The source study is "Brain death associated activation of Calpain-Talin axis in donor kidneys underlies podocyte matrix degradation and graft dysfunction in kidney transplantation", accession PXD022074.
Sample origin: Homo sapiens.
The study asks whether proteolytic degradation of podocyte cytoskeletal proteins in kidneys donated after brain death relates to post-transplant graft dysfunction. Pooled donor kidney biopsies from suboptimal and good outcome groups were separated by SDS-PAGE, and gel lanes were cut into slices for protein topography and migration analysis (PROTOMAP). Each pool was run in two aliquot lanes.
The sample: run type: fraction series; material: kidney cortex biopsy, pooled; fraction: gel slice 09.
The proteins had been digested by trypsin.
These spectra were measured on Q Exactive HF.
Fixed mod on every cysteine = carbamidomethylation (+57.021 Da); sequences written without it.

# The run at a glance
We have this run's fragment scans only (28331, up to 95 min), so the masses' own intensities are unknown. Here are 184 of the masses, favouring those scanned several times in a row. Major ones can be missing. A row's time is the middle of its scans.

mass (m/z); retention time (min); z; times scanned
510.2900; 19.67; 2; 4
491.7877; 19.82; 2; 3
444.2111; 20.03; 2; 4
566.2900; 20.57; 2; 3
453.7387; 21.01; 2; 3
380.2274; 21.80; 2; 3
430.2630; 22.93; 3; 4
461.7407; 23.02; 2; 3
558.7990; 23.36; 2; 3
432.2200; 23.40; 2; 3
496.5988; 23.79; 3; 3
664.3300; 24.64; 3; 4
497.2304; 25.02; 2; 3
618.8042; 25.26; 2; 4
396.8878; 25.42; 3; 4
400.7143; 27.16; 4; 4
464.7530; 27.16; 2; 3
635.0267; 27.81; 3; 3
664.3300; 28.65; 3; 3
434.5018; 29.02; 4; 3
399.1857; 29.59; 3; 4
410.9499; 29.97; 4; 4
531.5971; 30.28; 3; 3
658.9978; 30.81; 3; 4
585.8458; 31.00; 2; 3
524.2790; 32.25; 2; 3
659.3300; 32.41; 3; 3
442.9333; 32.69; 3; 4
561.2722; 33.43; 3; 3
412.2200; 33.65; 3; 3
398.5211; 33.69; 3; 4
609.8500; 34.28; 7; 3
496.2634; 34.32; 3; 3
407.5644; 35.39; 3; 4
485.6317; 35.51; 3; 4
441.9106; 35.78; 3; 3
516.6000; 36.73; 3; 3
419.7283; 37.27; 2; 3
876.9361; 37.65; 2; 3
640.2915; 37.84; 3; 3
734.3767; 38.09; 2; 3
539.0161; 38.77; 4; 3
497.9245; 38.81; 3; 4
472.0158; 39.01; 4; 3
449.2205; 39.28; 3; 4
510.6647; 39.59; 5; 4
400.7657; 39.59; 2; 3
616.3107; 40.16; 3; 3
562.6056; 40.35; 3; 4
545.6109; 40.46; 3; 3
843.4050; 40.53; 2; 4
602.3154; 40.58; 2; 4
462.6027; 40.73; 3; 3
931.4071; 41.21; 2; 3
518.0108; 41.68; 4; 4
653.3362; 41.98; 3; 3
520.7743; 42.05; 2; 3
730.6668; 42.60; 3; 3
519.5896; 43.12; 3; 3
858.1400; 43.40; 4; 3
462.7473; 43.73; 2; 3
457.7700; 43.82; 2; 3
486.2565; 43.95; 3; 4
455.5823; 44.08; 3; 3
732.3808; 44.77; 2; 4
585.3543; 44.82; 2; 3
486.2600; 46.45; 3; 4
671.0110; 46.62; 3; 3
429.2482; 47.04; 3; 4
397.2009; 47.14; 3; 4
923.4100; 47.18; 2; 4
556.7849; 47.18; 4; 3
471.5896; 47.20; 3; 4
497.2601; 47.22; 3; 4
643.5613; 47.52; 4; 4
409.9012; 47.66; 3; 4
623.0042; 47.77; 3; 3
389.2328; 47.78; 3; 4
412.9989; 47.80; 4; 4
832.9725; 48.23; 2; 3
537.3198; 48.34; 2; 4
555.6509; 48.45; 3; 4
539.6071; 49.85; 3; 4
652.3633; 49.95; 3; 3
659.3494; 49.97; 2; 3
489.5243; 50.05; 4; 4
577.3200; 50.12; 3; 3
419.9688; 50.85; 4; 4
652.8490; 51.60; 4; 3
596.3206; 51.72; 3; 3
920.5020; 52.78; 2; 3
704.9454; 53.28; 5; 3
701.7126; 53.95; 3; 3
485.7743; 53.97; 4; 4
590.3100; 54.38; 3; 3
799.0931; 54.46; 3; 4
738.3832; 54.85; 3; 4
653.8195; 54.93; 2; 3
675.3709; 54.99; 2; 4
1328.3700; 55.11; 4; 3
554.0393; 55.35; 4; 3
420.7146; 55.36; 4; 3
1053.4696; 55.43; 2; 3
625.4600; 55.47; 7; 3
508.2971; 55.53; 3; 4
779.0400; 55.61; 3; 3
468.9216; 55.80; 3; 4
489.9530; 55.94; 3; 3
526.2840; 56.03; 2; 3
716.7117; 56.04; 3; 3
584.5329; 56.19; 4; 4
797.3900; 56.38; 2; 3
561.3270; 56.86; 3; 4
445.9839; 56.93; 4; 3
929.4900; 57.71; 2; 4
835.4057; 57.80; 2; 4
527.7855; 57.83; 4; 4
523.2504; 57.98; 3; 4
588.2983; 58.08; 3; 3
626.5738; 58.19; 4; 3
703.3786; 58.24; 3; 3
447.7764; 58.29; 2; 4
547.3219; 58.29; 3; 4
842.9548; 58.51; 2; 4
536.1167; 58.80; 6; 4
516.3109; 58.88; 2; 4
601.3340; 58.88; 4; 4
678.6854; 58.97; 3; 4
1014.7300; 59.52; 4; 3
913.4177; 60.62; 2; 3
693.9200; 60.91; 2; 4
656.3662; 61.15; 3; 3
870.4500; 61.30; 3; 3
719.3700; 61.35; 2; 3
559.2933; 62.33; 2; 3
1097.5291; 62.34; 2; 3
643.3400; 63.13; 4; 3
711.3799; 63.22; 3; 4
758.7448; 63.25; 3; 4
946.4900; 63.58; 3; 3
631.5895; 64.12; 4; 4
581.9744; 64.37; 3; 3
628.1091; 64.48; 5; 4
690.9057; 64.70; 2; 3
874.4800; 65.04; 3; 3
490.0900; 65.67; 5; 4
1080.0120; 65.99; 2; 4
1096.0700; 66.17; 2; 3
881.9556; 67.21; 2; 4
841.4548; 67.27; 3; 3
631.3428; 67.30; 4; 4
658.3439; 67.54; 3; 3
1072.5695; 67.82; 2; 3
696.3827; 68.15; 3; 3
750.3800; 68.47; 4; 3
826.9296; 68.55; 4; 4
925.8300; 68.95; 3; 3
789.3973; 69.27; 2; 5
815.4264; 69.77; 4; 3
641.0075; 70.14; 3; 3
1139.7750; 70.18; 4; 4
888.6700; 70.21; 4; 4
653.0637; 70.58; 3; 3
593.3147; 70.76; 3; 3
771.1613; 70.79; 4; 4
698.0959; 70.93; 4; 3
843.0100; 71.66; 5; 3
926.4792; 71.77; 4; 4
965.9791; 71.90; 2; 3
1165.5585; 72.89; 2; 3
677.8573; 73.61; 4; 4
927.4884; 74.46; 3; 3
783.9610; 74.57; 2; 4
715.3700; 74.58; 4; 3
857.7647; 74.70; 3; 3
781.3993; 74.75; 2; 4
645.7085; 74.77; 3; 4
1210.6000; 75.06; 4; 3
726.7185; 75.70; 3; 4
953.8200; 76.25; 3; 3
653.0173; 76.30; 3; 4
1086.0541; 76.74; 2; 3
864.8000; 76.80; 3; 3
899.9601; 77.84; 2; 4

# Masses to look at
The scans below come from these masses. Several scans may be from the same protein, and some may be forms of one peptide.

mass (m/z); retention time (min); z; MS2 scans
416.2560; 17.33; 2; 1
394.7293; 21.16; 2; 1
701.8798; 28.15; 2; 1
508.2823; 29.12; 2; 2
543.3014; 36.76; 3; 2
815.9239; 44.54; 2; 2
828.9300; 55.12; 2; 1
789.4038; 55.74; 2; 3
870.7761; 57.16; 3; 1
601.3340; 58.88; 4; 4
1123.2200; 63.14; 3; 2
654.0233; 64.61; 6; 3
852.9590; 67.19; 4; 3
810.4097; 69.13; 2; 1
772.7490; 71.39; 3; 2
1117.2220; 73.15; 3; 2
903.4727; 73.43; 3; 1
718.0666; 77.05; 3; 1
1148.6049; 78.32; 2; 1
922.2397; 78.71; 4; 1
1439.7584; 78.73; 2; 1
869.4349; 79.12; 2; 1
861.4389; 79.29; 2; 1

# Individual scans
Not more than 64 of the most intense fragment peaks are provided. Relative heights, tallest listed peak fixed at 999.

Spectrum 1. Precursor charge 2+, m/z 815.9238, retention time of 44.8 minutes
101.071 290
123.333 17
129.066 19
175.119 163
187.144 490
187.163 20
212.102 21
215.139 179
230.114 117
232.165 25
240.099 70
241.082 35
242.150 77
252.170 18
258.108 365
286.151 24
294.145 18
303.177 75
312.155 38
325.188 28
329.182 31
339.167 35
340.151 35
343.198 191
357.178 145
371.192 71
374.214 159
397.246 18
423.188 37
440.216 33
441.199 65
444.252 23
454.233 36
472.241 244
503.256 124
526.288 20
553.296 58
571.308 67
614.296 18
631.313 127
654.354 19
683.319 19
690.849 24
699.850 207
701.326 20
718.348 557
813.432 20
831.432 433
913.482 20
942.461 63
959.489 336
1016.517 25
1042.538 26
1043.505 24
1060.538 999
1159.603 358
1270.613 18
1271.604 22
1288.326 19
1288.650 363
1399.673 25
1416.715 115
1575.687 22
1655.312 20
Peak identities: 101.071 -> imm(Q), 175.119 -> y1, 187.144 -> a2, 212.102 -> int TQ-H2O, 215.139 -> b2, 230.114 -> int TQ, 240.099 -> int QE-H2O, 242.150 -> int LQ, 258.108 -> int QE, 286.151 -> y2-NH3, 303.177 -> y2, 325.188 -> b3-H2O, 329.182 -> int VTQ, 339.167 -> int QEV-H2O, 343.198 -> b3, 357.178 -> int QEV, 371.192 -> int LQE, 374.214 -> y3, 454.233 -> b4-H2O, 472.241 -> b4, 503.256 -> y4, 553.296 -> b5-H2O, 571.308 -> b5, 631.313 -> y5, 699.850 -> y12-H2O^2, 701.326 -> y6-NH3, 718.348 -> y6, 831.432 -> y7, 942.461 -> y8-NH3, 959.489 -> y8, 1043.505 -> y9-NH3, 1060.538 -> y9, 1159.603 -> y10, 1288.650 -> y11, 1399.673 -> y12-NH3, 1416.715 -> y12
Sequences that fit:
1. TLQEVTQLSQEAQR | 99%
Source protein: Trifunctional enzyme subunit alpha, mitochondrial (HADHA, P40939)

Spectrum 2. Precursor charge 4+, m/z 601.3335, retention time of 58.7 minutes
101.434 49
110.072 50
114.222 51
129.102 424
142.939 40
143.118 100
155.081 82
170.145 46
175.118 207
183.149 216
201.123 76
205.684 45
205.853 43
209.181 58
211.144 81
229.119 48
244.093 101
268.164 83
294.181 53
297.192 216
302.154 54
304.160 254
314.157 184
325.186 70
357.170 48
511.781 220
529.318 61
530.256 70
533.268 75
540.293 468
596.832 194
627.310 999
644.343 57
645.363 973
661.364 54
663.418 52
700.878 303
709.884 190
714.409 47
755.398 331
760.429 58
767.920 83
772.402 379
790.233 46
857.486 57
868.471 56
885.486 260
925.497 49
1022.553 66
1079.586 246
Peak identities: 155.081 -> int GP, 175.118 -> y1, 183.149 -> int PL-CO, 201.123 -> int VE-CO, 211.144 -> int PL, 229.119 -> int VE, 244.093 -> int DQ, 268.164 -> int PLG, 302.154 -> int MGL, 304.160 -> y2, 314.157 -> y5^2, 325.186 -> int LGPG, 511.781 -> y9^2, 529.318 -> b5, 530.256 -> y4, 540.293 -> y10^2, 596.832 -> y11^2, 627.310 -> y5, 644.343 -> b6, 645.363 -> y12^2, 700.878 -> y13-H2O^2, 709.884 -> y13^2, 755.398 -> y6, 767.920 -> b15^2, 772.402 -> b7, 857.486 -> a8, 885.486 -> b8, 925.497 -> y8, 1022.553 -> y9, 1079.586 -> y10
Sequences that fit:
1. KMGLVDQLVEPLGPGLKPPEER | 99%
Source protein: Trifunctional enzyme subunit alpha, mitochondrial (HADHA, P40939)

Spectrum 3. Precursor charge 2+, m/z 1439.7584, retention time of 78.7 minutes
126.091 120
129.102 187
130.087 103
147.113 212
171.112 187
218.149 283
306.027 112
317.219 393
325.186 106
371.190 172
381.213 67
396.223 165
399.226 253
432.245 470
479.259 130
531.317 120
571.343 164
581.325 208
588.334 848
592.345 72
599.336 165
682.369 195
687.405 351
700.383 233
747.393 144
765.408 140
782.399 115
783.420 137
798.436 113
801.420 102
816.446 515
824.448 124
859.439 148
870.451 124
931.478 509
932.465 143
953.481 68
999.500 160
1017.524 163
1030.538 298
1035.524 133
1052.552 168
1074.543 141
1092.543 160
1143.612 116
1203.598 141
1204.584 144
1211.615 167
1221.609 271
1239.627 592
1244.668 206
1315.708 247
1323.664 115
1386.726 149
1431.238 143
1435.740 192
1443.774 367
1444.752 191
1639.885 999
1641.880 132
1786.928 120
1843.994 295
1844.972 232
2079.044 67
Peak identities: 129.102 -> y1-H2O, 130.087 -> y1-NH3, 147.113 -> y1, 171.112 -> b1, 218.149 -> y2, 317.219 -> y3, 325.186 -> int PVGA, 371.190 -> int VGVD, 381.213 -> b3-H2O, 396.223 -> int PVGAA, 399.226 -> b3, 432.245 -> y4, 531.317 -> y5, 571.343 -> a5, 581.325 -> b5-H2O, 588.334 -> y6, 599.336 -> b5, 682.369 -> b6-H2O, 687.405 -> y7, 700.383 -> b6, 782.399 -> b15^2, 783.420 -> b7-H2O, 798.436 -> y8-H2O, 801.420 -> b7, 816.446 -> y8, 859.439 -> b17-H2O^2, 870.451 -> b8-H2O, 931.478 -> y9, 1017.524 -> b9-H2O, 1030.538 -> y10, 1035.524 -> b9, 1074.543 -> b10-H2O, 1092.543 -> b10, 1143.612 -> y11, 1221.609 -> b11-H2O, 1239.627 -> b11, 1244.668 -> y12, 1315.708 -> y13, 1386.726 -> y14, 1431.238 -> precursor-NH3^2, 1435.740 -> b13, 1443.774 -> y15, 1639.885 -> y17, 1786.928 -> y18, 1843.994 -> y19
Sequences that fit:
1. [Acetyl]-KLDSLTTSFGFPVGAATLVDEVGVDVAK | 90%
Source protein: Trifunctional enzyme subunit alpha, mitochondrial (HADHA, P40939)

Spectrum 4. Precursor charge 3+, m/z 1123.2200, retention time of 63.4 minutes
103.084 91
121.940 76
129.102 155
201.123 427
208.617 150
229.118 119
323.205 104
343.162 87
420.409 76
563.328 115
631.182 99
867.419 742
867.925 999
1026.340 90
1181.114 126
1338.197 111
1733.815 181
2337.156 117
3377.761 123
Peak identities: 201.123 -> a2, 229.118 -> b2, 323.205 -> int PPK, 343.162 -> b3, 563.328 -> y4, 867.419 -> y15^2, 867.925 -> y15^2 M+1
Sequences that fit:
1. DLNSDM[Oxidation]DSILASLKLPPKSEVSSDEDIQFR at M+2 | 60%
Source protein: Trifunctional enzyme subunit alpha, mitochondrial (HADHA, P40939), if the peptide is right

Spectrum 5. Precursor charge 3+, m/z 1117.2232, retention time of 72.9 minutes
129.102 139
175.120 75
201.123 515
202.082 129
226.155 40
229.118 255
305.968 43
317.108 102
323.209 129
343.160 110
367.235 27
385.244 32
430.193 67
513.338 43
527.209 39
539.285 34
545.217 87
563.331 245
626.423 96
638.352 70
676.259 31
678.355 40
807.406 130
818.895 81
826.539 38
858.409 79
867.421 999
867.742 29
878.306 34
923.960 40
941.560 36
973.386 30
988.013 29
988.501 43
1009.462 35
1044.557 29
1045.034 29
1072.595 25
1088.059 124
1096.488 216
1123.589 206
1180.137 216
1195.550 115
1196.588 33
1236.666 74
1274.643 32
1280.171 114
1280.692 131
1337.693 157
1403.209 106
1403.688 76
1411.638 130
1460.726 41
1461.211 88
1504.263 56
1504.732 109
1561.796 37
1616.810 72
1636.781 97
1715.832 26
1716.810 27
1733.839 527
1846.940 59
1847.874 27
Peak identities: 175.120 -> y1, 201.123 -> a2, 202.082 -> int NS, 226.155 -> int PK, 229.118 -> b2, 317.108 -> int NSD, 323.209 -> int PPK, 343.160 -> b3, 385.244 -> int SILA, 430.193 -> b4, 527.209 -> b5-H2O, 539.285 -> int PPKSE, 545.217 -> b5, 563.331 -> y4, 638.352 -> int PPKSEV, 676.259 -> b6, 678.355 -> y5, 807.406 -> y6, 818.895 -> y14^2, 858.409 -> y15-H2O^2, 867.421 -> y15^2, 878.306 -> b8, 923.960 -> y16^2, 973.386 -> b9-H2O, 988.013 -> y17^2, 1009.462 -> y8, 1044.557 -> y18^2, 1088.059 -> y19^2, 1096.488 -> y9, 1123.589 -> y20^2, 1180.137 -> y21^2, 1195.550 -> y10, 1236.666 -> y22^2, 1280.171 -> y23^2, 1337.693 -> y24^2, 1403.209 -> y25^2, 1411.638 -> y12, 1460.726 -> y26^2, 1504.263 -> y27^2, 1616.810 -> b15, 1636.781 -> y14, 1715.832 -> y15-H2O, 1716.810 -> y15-NH3, 1733.839 -> y15, 1846.940 -> y16
Sequences that fit:
1. DLNSDMDSILASLKLPPKSEVSSDEDIQFR | 99%
Source protein: Trifunctional enzyme subunit alpha, mitochondrial (HADHA, P40939)

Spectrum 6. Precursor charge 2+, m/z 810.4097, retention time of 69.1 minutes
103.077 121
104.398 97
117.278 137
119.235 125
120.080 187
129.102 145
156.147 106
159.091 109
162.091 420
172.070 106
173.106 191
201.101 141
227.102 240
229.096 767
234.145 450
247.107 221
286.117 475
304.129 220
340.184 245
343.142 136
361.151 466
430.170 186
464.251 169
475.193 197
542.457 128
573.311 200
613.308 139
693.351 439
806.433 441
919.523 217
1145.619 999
Peak identities: 120.080 -> imm(F), 129.102 -> y1-H2O, 162.091 -> a1, 172.070 -> int GN, 227.102 -> int PE, 229.096 -> b2-H2O, 234.145 -> y2, 247.107 -> b2, 286.117 -> b3-H2O, 304.129 -> b3, 340.184 -> int PEL, 343.142 -> b4-H2O, 361.151 -> b4, 464.251 -> y4, 475.193 -> b5, 573.311 -> y10^2, 693.351 -> y6, 806.433 -> y7, 919.523 -> y8, 1145.619 -> y10
Sequences that fit:
1. [Acetyl]-FGGGNPELLTQMVSK | 90%
Source protein: Trifunctional enzyme subunit alpha, mitochondrial (HADHA, P40939)

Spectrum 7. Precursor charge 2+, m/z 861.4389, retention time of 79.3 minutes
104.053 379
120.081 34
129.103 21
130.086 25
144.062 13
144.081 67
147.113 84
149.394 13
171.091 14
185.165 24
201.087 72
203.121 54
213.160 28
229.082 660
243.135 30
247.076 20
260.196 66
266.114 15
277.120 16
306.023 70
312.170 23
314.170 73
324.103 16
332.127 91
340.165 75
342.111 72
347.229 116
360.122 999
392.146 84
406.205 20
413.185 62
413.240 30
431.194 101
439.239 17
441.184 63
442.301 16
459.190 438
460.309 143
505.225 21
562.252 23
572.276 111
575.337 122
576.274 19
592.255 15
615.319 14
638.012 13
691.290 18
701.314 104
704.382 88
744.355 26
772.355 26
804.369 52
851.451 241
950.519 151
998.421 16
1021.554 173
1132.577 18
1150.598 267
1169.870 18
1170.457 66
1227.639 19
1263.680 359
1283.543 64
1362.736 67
Peak identities: 104.053 -> imm(M), 120.081 -> imm(F), 129.103 -> y1-H2O, 130.086 -> y1-NH3, 147.113 -> y1, 185.165 -> int VI-CO, 201.087 -> a2, 213.160 -> int VI, 229.082 -> b2, 243.135 -> int IE, 247.076 -> int DM, 260.196 -> y2, 277.120 -> int FE, 314.170 -> int IEA, 332.127 -> a3, 342.111 -> b3-H2O, 347.229 -> y3, 360.122 -> b3, 392.146 -> int FED, 413.240 -> int VIEA, 431.194 -> a4, 441.184 -> b4-H2O, 442.301 -> y4-H2O, 459.190 -> b4, 460.309 -> y4, 505.225 -> int FEDL, 572.276 -> b5, 575.337 -> y5, 701.314 -> b6, 704.382 -> y6, 744.355 -> a7, 772.355 -> b7, 851.451 -> y7, 950.519 -> y8, 1021.554 -> y9, 1132.577 -> y10-H2O, 1150.598 -> y10, 1263.680 -> y11
Sequences that fit:
1. [Acetyl]-ADMVIEAVFEDLSLK | 85%
Source protein: Trifunctional enzyme subunit alpha, mitochondrial (HADHA, P40939)

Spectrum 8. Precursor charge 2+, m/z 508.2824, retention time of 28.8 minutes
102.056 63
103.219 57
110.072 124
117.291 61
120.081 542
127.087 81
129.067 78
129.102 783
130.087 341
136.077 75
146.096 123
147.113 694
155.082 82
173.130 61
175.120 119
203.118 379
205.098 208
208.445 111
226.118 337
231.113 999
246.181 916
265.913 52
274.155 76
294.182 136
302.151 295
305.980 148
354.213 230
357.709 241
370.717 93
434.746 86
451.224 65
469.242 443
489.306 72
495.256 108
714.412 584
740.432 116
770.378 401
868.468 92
Peak identities: 120.081 -> imm(F), 129.067 -> int GA, 129.102 -> y1-H2O, 130.087 -> y1-NH3, 146.096 -> a1, 147.113 -> y1, 203.118 -> a2, 226.118 -> int PQ, 231.113 -> b2, 246.181 -> y2, 274.155 -> a3, 302.151 -> b3, 354.213 -> int PQK, 357.709 -> y6^2, 469.242 -> int PQKD, 489.306 -> y4, 714.412 -> y6, 770.378 -> b7
Sequences that fit:
1. [Delta:H(2)C(2)]-FGAPQKDVK | 65%
Source protein: Trifunctional enzyme subunit alpha, mitochondrial (HADHA, P40939), if the peptide is right

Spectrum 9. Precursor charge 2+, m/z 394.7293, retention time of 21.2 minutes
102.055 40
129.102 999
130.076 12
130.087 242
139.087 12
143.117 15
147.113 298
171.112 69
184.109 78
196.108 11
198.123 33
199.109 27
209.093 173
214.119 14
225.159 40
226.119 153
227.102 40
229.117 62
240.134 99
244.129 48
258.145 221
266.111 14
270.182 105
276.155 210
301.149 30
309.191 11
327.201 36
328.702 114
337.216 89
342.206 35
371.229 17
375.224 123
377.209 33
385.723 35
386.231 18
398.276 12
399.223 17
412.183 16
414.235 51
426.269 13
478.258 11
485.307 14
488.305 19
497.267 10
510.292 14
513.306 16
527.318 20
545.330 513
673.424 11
Peak identities: 102.055 -> imm(E), 129.102 -> y1-H2O, 130.087 -> y1-NH3, 143.117 -> int GL-CO, 147.113 -> y1, 171.112 -> int GL, 199.109 -> b4-NH3^2, 226.119 -> b2-H2O, 227.102 -> b2-NH3, 229.117 -> int VE, 244.129 -> b2, 258.145 -> y2-H2O, 270.182 -> int GLV, 276.155 -> y2, 301.149 -> b3, 328.702 -> y6-NH3^2, 337.216 -> y6^2, 375.224 -> y3, 385.723 -> precursor-H2O^2, 398.276 -> int KGLV, 399.223 -> int GLVE, 414.235 -> b4, 485.307 -> a5, 488.305 -> y4, 513.306 -> b5, 527.318 -> y5-H2O, 545.330 -> y5, 673.424 -> y6
Sequences that fit:
1. DKGLVEK | 99%
Source protein: Trifunctional enzyme subunit alpha, mitochondrial (HADHA, P40939)

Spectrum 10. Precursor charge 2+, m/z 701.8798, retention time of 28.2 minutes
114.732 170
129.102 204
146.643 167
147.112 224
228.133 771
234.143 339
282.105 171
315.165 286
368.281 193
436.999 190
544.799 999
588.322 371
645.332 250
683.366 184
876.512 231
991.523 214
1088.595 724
Peak identities: 129.102 -> y1-H2O, 147.112 -> y1, 228.133 -> b2, 234.143 -> y2, 315.165 -> b3, 544.799 -> y10^2, 588.322 -> y11^2, 645.332 -> y12^2, 876.512 -> y8, 991.523 -> y9, 1088.595 -> y10
Sequences that fit:
1. INSPN[Deamidated]SKVNTLSK | 95%
Source protein: Trifunctional enzyme subunit alpha, mitochondrial (HADHA, P40939)

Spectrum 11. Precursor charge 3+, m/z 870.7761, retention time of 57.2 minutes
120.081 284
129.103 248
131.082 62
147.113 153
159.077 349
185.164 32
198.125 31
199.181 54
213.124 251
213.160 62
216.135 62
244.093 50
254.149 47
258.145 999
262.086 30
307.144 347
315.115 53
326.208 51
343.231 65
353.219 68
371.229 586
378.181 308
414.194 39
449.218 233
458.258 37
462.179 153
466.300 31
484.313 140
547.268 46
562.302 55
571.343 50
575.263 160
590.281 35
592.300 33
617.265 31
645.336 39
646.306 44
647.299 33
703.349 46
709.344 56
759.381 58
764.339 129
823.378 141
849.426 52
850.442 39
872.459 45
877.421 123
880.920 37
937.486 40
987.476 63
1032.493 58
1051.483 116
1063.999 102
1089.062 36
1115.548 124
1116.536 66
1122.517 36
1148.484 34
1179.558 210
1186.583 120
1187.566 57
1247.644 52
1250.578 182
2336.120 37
Peak identities: 120.081 -> imm(F), 129.103 -> y1-H2O, 131.082 -> a2, 147.113 -> y1, 159.077 -> b2, 185.164 -> int VL-CO, 198.125 -> int SK-H2O, 213.160 -> int VL, 216.135 -> int SK, 244.093 -> int GAD, 258.145 -> b3, 262.086 -> int NM[Oxidation], 307.144 -> y2, 315.115 -> int PGC, 353.219 -> b4-H2O, 371.229 -> b4, 378.181 -> y3, 449.218 -> y4, 462.179 -> int PGCF, 466.300 -> b5-H2O, 484.313 -> b5, 562.302 -> y5, 571.343 -> b6, 575.263 -> int PGCFI, 590.281 -> y11^2, 645.336 -> y6-CH4SO, 646.306 -> int PGCFIA, 709.344 -> y6, 759.381 -> y7-CH4SO, 823.378 -> y7, 1051.483 -> y9, 1063.999 -> y20^2, 1115.548 -> y11-CH4SO, 1122.517 -> y10, 1179.558 -> y11, 1186.583 -> y12-CH4SO, 1247.644 -> b12, 1250.578 -> y12, 2336.120 -> y22-NH3
Sequences that fit:
1. SAVLISSKPGCFIAGADINM[Oxidation]LAACK | 99%
Source protein: Trifunctional enzyme subunit alpha, mitochondrial (HADHA, P40939)

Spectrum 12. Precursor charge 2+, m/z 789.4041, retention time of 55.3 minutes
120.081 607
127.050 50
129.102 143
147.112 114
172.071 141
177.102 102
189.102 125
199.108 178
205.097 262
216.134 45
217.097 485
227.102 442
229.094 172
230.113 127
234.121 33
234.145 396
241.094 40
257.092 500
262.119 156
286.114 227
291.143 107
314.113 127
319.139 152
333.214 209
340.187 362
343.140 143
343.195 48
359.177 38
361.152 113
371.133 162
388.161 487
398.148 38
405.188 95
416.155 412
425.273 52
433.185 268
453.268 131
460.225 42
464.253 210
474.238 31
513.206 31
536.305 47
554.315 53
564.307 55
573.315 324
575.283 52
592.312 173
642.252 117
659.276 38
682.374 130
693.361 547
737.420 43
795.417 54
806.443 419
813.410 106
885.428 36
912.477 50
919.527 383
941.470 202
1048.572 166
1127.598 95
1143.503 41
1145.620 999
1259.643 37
Relative to scan 6, the neutral mass is about 42.01 Da lighter. The peaks in common include that scan's y2, y4, y6, y7, y8, y10 and y10^2. Shifted by that mass: that scan's b2 to 205.097, b3 to 262.119, b4 to 319.139, b5 to 433.185.
Peak identities: 120.081 -> imm(F), 129.102 -> y1-H2O, 147.112 -> y1, 172.071 -> int GN, 177.102 -> a2, 199.108 -> int PE-CO, 205.097 -> b2, 216.134 -> y2-H2O, 227.102 -> int PE, 229.094 -> int GGN, 230.113 -> int TQ, 234.121 -> a3, 234.145 -> y2, 262.119 -> b3, 286.114 -> int GGGN, 291.143 -> a4, 319.139 -> b4, 333.214 -> y3, 340.187 -> int PEL, 343.195 -> int LTQ, 359.177 -> int QMV, 361.152 -> int TQM, 405.188 -> a5, 416.155 -> b5-NH3, 433.185 -> b5, 453.268 -> int PELL, 460.225 -> int TQMV, 464.253 -> y4, 474.238 -> int LTQM, 513.206 -> b6-NH3, 554.315 -> int PELLT, 564.307 -> y10-H2O^2, 573.315 -> y10^2, 575.283 -> y5-NH3, 592.312 -> y5, 642.252 -> b7-NH3, 659.276 -> b7, 682.374 -> int PELLTQ, 693.361 -> y6, 806.443 -> y7, 919.527 -> y8, 1048.572 -> y9, 1145.620 -> y10
Sequences that fit:
1. FGGGNPELLTQMVSK | 99%
Source protein: Trifunctional enzyme subunit alpha, mitochondrial (HADHA, P40939)

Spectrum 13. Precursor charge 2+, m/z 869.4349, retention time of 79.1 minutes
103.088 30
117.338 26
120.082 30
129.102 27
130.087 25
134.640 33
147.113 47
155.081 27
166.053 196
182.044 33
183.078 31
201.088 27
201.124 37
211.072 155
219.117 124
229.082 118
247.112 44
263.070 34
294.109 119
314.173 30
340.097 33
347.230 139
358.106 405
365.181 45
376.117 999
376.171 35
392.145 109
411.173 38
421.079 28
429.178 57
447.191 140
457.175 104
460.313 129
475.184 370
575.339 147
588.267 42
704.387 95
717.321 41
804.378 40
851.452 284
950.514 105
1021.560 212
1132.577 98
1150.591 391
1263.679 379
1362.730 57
Against scan 7, the neutral mass is about 15.99 Da heavier. Shared peaks include that scan's y4, y5, y6, y7, y8, y9, y10 and y11. Shifted by that mass: scan 7's b3 to 376.117, b4 to 475.184, b5 to 588.267, b6 to 717.321.
Peak identities: 120.082 -> imm(F), 129.102 -> y1-H2O, 130.087 -> y1-NH3, 147.113 -> y1, 201.088 -> a2, 201.124 -> int LS, 211.072 -> b2-H2O, 219.117 -> int M[Oxidation]V-CO, 229.082 -> b2, 247.112 -> int M[Oxidation]V, 263.070 -> int DM[Oxidation], 314.173 -> int IEA, 347.230 -> y3, 358.106 -> b3-H2O, 376.117 -> b3, 392.145 -> int FED, 447.191 -> a4, 457.175 -> b4-H2O, 460.313 -> y4, 475.184 -> b4, 575.339 -> y5, 588.267 -> b5, 704.387 -> y6, 717.321 -> b6, 851.452 -> y7, 950.514 -> y8, 1021.560 -> y9, 1132.577 -> y10-H2O, 1150.591 -> y10, 1263.679 -> y11, 1362.730 -> y12
Sequences that fit:
1. [Acetyl]-ADM[Oxidation]VIEAVFEDLSLK | 80%
Source protein: Trifunctional enzyme subunit alpha, mitochondrial (HADHA, P40939), if the peptide is right

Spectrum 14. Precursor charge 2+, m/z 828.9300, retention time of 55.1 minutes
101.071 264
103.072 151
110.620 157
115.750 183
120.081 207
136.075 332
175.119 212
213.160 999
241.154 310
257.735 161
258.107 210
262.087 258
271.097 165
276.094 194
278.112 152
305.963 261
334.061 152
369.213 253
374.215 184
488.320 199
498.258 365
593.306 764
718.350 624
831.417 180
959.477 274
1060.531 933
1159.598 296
Compared with scan 1, the neutral mass is about 26.01 Da heavier. The peaks in common include scan 1's y1, y3, y6, y7, y8, y9 and y10. Moved by the same mass: that scan's b2 to 241.154, b3 to 369.213, b4 to 498.258.
Peak identities: 101.071 -> imm(Q), 175.119 -> y1, 213.160 -> a2, 241.154 -> b2, 258.107 -> int QE, 369.213 -> b3, 374.215 -> y3, 498.258 -> b4, 718.350 -> y6, 831.417 -> y7, 959.477 -> y8, 1060.531 -> y9, 1159.598 -> y10
Sequences that fit:
1. [Delta:H(2)C(2)]-TLQEVTQLSQEAQR | 85%
Source protein: Trifunctional enzyme subunit alpha, mitochondrial (HADHA, P40939)

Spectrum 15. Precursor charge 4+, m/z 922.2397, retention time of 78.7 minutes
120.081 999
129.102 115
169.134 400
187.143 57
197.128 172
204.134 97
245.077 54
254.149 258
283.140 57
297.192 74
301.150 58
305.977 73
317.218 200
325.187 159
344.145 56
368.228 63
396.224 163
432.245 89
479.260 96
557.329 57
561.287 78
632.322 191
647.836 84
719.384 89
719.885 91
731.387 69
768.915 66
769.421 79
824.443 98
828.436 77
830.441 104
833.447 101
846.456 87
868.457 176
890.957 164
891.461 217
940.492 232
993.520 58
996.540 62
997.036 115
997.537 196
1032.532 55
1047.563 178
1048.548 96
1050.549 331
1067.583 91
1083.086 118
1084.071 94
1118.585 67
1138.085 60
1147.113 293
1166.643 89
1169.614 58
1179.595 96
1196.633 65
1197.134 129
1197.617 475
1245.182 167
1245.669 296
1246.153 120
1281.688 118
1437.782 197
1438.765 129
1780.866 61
Peak identities: 120.081 -> imm(F), 129.102 -> y1-H2O, 169.134 -> int PV-CO, 197.128 -> int PV, 204.134 -> y2, 245.077 -> int DE, 254.149 -> int PVG, 301.150 -> int GAAT, 317.218 -> y3, 325.187 -> int PVGA, 344.145 -> int VDE, 396.224 -> int PVGAA, 432.245 -> y4, 557.329 -> b5, 561.287 -> y5, 632.322 -> y6, 647.836 -> b12^2, 719.384 -> y14^2, 719.885 -> y14^2 M+1, 731.387 -> y7, 768.915 -> y15^2, 769.421 -> y15^2 M+1, 824.443 -> y16-H2O^2, 828.436 -> b8-H2O, 830.441 -> y25^3, 833.447 -> y16^2, 846.456 -> b8, 868.457 -> y8, 890.957 -> y17^2, 891.461 -> y17^2 M+1, 940.492 -> y18^2, 993.520 -> b9, 996.540 -> y9, 997.036 -> y19^2, 997.537 -> y19^2 M+1, 1032.532 -> b10-H2O, 1047.563 -> y20^2, 1050.549 -> b10, 1067.583 -> y10, 1083.086 -> y21^2, 1118.585 -> y22^2, 1138.085 -> y23-H2O^2, 1147.113 -> y23^2, 1166.643 -> y11, 1169.614 -> a11, 1179.595 -> b11-H2O, 1196.633 -> y24^2, 1197.134 -> y24^2 M+1, 1197.617 -> b11, 1245.182 -> y25^2, 1281.688 -> y12, 1437.782 -> y14
Sequences that fit:
1. KLDSLTTSFGFPVGAATLVDEVGVDVAKHVAEDLGK | 99%
Source protein: Trifunctional enzyme subunit alpha, mitochondrial (HADHA, P40939)

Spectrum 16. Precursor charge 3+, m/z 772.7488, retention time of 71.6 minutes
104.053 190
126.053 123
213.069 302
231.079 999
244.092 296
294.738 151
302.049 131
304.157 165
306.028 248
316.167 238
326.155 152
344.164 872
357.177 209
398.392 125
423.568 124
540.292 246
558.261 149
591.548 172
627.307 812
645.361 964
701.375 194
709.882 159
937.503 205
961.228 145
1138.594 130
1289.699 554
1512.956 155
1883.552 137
Peak identities: 104.053 -> imm(M), 213.069 -> b2-H2O, 231.079 -> b2, 244.092 -> int DQ, 304.157 -> y2, 316.167 -> a3, 326.155 -> b3-H2O, 344.164 -> b3, 357.177 -> int DQL, 540.292 -> y10^2, 558.261 -> b5, 627.307 -> y5, 645.361 -> y12^2, 701.375 -> y13-NH3^2, 709.882 -> y13^2, 937.503 -> y17^2, 1289.699 -> y12
Sequences that fit:
1. [Delta:H(2)C(2)]-M[Oxidation]GLVDQLVEPLGPGLKPPEER | 40%
Source protein: Trifunctional enzyme subunit alpha, mitochondrial (HADHA, P40939), if the peptide is right

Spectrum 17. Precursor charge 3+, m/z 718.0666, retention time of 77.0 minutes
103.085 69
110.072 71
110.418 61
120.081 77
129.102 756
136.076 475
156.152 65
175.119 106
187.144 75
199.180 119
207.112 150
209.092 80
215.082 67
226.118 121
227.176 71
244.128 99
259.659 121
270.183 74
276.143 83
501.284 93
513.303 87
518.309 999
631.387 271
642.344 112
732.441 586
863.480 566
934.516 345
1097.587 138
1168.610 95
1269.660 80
Peak identities: 120.081 -> imm(F), 136.076 -> imm(Y), 175.119 -> y1, 226.118 -> b2-H2O, 244.128 -> b2, 259.659 -> y4^2, 270.183 -> int GLV, 501.284 -> y4-NH3, 513.303 -> b5, 518.309 -> y4, 631.387 -> y5, 642.344 -> b6, 732.441 -> y6, 863.480 -> y7, 934.516 -> y8, 1097.587 -> y9, 1168.610 -> y10, 1269.660 -> y11
Sequences that fit:
1. DKGLVEKLTAYAMTIPFVR | 98%
Source protein: Trifunctional enzyme subunit alpha, mitochondrial (HADHA, P40939)

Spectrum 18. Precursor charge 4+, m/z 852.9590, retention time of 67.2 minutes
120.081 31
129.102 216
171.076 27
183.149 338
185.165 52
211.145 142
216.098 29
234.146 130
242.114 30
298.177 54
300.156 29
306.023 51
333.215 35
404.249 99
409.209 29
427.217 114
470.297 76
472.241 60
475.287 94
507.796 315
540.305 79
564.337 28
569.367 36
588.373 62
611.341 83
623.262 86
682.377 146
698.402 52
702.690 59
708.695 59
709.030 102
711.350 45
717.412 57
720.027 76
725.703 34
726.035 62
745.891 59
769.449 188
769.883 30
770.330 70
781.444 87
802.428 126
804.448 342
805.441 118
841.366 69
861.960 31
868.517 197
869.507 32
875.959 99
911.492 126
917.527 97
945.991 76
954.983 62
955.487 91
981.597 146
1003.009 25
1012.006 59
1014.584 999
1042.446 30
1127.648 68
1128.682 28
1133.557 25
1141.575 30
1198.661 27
Peak identities: 120.081 -> imm(F), 129.102 -> y1-H2O, 183.149 -> int IP-CO, 185.165 -> a2, 211.145 -> int IP, 216.098 -> int NT, 234.146 -> y2, 298.177 -> int PIS, 300.156 -> int VEA, 333.215 -> y3, 404.249 -> y4, 427.217 -> int PISE, 470.297 -> b4, 475.287 -> y5, 507.796 -> y10^2, 540.305 -> int PISEI, 564.337 -> y11^2, 569.367 -> b5, 588.373 -> y6, 611.341 -> int PISEIA, 623.262 -> int PDHCI, 698.402 -> b6, 708.695 -> b19^3, 709.030 -> b19^3 M+1, 717.412 -> y7, 745.891 -> b13^2, 769.449 -> b7, 770.330 -> int PDHCIF, 802.428 -> b14^2, 804.448 -> y8, 868.517 -> b8, 875.959 -> b15^2, 911.492 -> b16^2, 917.527 -> y9, 945.991 -> b17-H2O^2, 954.983 -> b17^2, 955.487 -> b17^2 M+1, 981.597 -> b9, 1003.009 -> b18-H2O^2, 1012.006 -> b18^2, 1014.584 -> y10, 1127.648 -> y11, 1141.575 -> b21^2
Sequences that fit:
1. VLKEVEAVIPDHCIFASNTSALPISEIAAVSK | 99%
Source protein: Trifunctional enzyme subunit alpha, mitochondrial (HADHA, P40939)

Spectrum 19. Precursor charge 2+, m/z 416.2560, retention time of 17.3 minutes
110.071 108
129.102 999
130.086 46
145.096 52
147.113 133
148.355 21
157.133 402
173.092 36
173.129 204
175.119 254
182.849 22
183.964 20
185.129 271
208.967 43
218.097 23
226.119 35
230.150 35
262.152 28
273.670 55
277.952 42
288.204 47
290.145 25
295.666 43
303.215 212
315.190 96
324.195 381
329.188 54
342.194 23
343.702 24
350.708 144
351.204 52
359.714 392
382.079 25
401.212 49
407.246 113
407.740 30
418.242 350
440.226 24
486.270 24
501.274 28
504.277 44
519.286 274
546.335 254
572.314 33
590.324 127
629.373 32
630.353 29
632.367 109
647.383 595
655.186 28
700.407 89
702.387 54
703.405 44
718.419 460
Peak identities: 129.102 -> y1-H2O, 130.086 -> y1-NH3, 145.096 -> int AT-CO, 147.113 -> y1, 157.133 -> a2, 173.092 -> int AT, 185.129 -> b2, 230.150 -> int TK, 273.670 -> y4^2, 303.215 -> y2, 315.190 -> y5-H2O^2, 324.195 -> y5^2, 350.708 -> y6-H2O^2, 351.204 -> y6-NH3^2, 359.714 -> y6^2, 401.212 -> y3-NH3, 407.246 -> precursor-H2O^2, 407.740 -> precursor-NH3^2, 418.242 -> y3, 501.274 -> int TKDR, 546.335 -> y4, 629.373 -> y5-H2O, 630.353 -> y5-NH3, 647.383 -> y5, 700.407 -> y6-H2O, 718.419 -> y6
Sequences that fit:
1. IATKDRK | 99%
Source protein: Trifunctional enzyme subunit alpha, mitochondrial (HADHA, P40939)

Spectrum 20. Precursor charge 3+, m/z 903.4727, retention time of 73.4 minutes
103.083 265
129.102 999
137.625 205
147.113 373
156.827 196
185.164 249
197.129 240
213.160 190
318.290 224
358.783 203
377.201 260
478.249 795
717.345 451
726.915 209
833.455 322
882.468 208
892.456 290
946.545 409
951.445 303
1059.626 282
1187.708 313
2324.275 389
Peak identities: 129.102 -> y1-H2O, 147.113 -> y1, 185.164 -> a2, 197.129 -> int PV, 213.160 -> b2, 377.201 -> y3, 478.249 -> y4, 717.345 -> b6, 833.455 -> y7, 946.545 -> y8, 951.445 -> b8, 1059.626 -> y9, 1187.708 -> y10
Sequences that fit:
1. VIGM[Oxidation]HYFSPVDKMQLLEIITTEK | 90%
Source protein: Trifunctional enzyme subunit alpha, mitochondrial (HADHA, P40939)

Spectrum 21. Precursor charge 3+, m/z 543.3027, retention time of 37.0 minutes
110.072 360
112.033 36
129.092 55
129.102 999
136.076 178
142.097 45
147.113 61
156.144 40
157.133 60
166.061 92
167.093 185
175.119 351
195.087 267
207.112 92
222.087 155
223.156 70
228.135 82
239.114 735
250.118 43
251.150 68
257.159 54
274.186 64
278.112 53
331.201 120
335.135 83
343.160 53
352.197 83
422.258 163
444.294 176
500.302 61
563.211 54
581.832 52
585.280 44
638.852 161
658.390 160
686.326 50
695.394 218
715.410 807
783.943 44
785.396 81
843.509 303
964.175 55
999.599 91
Peak identities: 110.072 -> imm(H), 136.076 -> imm(Y), 175.119 -> y1, 223.156 -> int HI-CO, 228.135 -> int IN, 239.114 -> b2, 250.118 -> int NY-CO, 251.150 -> int HI, 257.159 -> y2-NH3, 274.186 -> y2, 278.112 -> int NY, 335.135 -> int NYG, 343.160 -> int GDVA, 352.197 -> b3, 422.258 -> y8^2, 444.294 -> y4, 500.302 -> y10^2, 581.832 -> y11^2, 638.852 -> y12^2, 658.390 -> y6, 686.326 -> b6, 695.394 -> y13^2, 715.410 -> y7, 785.396 -> b7, 843.509 -> y8, 999.599 -> y10
Sequences that fit:
1. THINYGVKGDVAVVR | 99%
Source protein: Trifunctional enzyme subunit alpha, mitochondrial (HADHA, P40939)

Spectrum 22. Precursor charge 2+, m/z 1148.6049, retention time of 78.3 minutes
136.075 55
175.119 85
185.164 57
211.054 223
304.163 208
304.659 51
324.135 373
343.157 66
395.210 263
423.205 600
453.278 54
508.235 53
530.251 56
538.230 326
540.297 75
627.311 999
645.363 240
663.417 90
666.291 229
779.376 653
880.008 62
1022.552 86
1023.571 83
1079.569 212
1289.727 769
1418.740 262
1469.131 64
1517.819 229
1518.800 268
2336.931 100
Peak identities: none made
Sequences that fit: unknown

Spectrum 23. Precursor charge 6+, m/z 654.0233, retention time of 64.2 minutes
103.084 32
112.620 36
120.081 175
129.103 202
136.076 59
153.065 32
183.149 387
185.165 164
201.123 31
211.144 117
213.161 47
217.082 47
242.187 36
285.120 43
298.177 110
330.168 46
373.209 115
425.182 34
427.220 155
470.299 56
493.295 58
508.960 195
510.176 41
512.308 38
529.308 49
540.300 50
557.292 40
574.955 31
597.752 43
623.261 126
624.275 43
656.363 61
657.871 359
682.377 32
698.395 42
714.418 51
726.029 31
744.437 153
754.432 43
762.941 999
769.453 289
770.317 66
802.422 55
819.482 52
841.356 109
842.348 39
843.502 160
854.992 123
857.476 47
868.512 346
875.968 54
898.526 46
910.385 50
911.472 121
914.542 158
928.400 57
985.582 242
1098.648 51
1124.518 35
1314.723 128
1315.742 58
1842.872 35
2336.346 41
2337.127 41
Against scan 18, this peptide measures about 510.29 Da heavier. The peaks in common include that scan's b4, b6, b7, b8, b14^2, b15^2 and b16^2. Moved by the same mass: that scan's y2 to 744.437 (y6 here), y3 to 843.502 (y7 here), y4 to 914.542 (y8 here), y5 to 985.582 (y9 here), y6 to 1098.648 (y10 here).
Peak identities: 120.081 -> imm(F), 129.103 -> y1-H2O, 183.149 -> int IP-CO, 185.165 -> a2, 201.123 -> int IS, 211.144 -> int IP, 213.161 -> b2, 217.082 -> int SE, 242.187 -> int LK, 298.177 -> int PIS, 330.168 -> int ISE, 373.209 -> y3, 427.220 -> int PISE, 470.299 -> b4, 493.295 -> y9^2, 508.960 -> y14^3, 510.176 -> int PDHC, 529.308 -> y4, 540.300 -> int PISEI, 623.261 -> int PDHCI, 657.871 -> y12^2, 698.395 -> b6, 714.418 -> y13^2, 744.437 -> y6, 754.432 -> y14-NH3^2, 762.941 -> y14^2, 769.453 -> b7, 802.422 -> b14^2, 819.482 -> y15^2, 843.502 -> y7, 854.992 -> y16^2, 868.512 -> b8, 875.968 -> b15^2, 898.526 -> y17^2, 911.472 -> b16^2, 914.542 -> y8, 985.582 -> y9, 1098.648 -> y10, 1314.723 -> y12
Sequences that fit:
1. VLKEVEAVIPDHCIFASNTSALPISEIAAVSKRPEK | 99%
Source protein: Trifunctional enzyme subunit alpha, mitochondrial (HADHA, P40939)

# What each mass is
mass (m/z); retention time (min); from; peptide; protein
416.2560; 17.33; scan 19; IATKDRK; HADHA
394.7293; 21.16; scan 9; DKGLVEK; HADHA
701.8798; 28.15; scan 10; INSPN[Deamidated]SKVNTLSK; HADHA
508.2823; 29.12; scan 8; [Delta:H(2)C(2)]-FGAPQKDVK (uncertain); HADHA, if the peptide is right
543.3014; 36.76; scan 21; THINYGVKGDVAVVR; HADHA
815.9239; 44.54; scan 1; TLQEVTQLSQEAQR; HADHA
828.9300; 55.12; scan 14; [Delta:H(2)C(2)]-TLQEVTQLSQEAQR; HADHA
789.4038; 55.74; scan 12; FGGGNPELLTQMVSK; HADHA
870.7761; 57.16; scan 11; SAVLISSKPGCFIAGADINM[Oxidation]LAACK; HADHA
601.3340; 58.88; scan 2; KMGLVDQLVEPLGPGLKPPEER; HADHA
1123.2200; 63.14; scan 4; DLNSDM[Oxidation]DSILASLKLPPKSEVSSDEDIQFR at M+2 (uncertain); HADHA, if the peptide is right
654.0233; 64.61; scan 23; VLKEVEAVIPDHCIFASNTSALPISEIAAVSKRPEK; HADHA
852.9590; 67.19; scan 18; VLKEVEAVIPDHCIFASNTSALPISEIAAVSK; HADHA
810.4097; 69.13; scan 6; [Acetyl]-FGGGNPELLTQMVSK; HADHA
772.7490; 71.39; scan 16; [Delta:H(2)C(2)]-M[Oxidation]GLVDQLVEPLGPGLKPPEER (only a guess); HADHA, if the peptide is right
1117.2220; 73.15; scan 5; DLNSDMDSILASLKLPPKSEVSSDEDIQFR; HADHA
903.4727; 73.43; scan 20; VIGM[Oxidation]HYFSPVDKMQLLEIITTEK; HADHA
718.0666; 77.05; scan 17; DKGLVEKLTAYAMTIPFVR; HADHA
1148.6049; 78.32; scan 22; unassigned; -
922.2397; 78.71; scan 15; KLDSLTTSFGFPVGAATLVDEVGVDVAKHVAEDLGK; HADHA
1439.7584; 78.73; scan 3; [Acetyl]-KLDSLTTSFGFPVGAATLVDEVGVDVAK; HADHA
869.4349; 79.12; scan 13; [Acetyl]-ADM[Oxidation]VIEAVFEDLSLK (uncertain); HADHA, if the peptide is right
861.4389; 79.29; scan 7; [Acetyl]-ADMVIEAVFEDLSLK; HADHA

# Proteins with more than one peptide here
- Scans 1, 2, 3, 5, 6, 7, 9, 10, 11, 12, 14, 15, 17, 18, 19, 20, 21 and 23: 16 peptides of Trifunctional enzyme subunit alpha, mitochondrial (HADHA, P40939). These scans cover residues 39-66, 87-125, 160-166, 214-235, 261-279, 441-455, 458-516, 570-605, 611-625 and 647-676 of its 763 residues. Scans 4, 8, 13 and 16 may belong here too.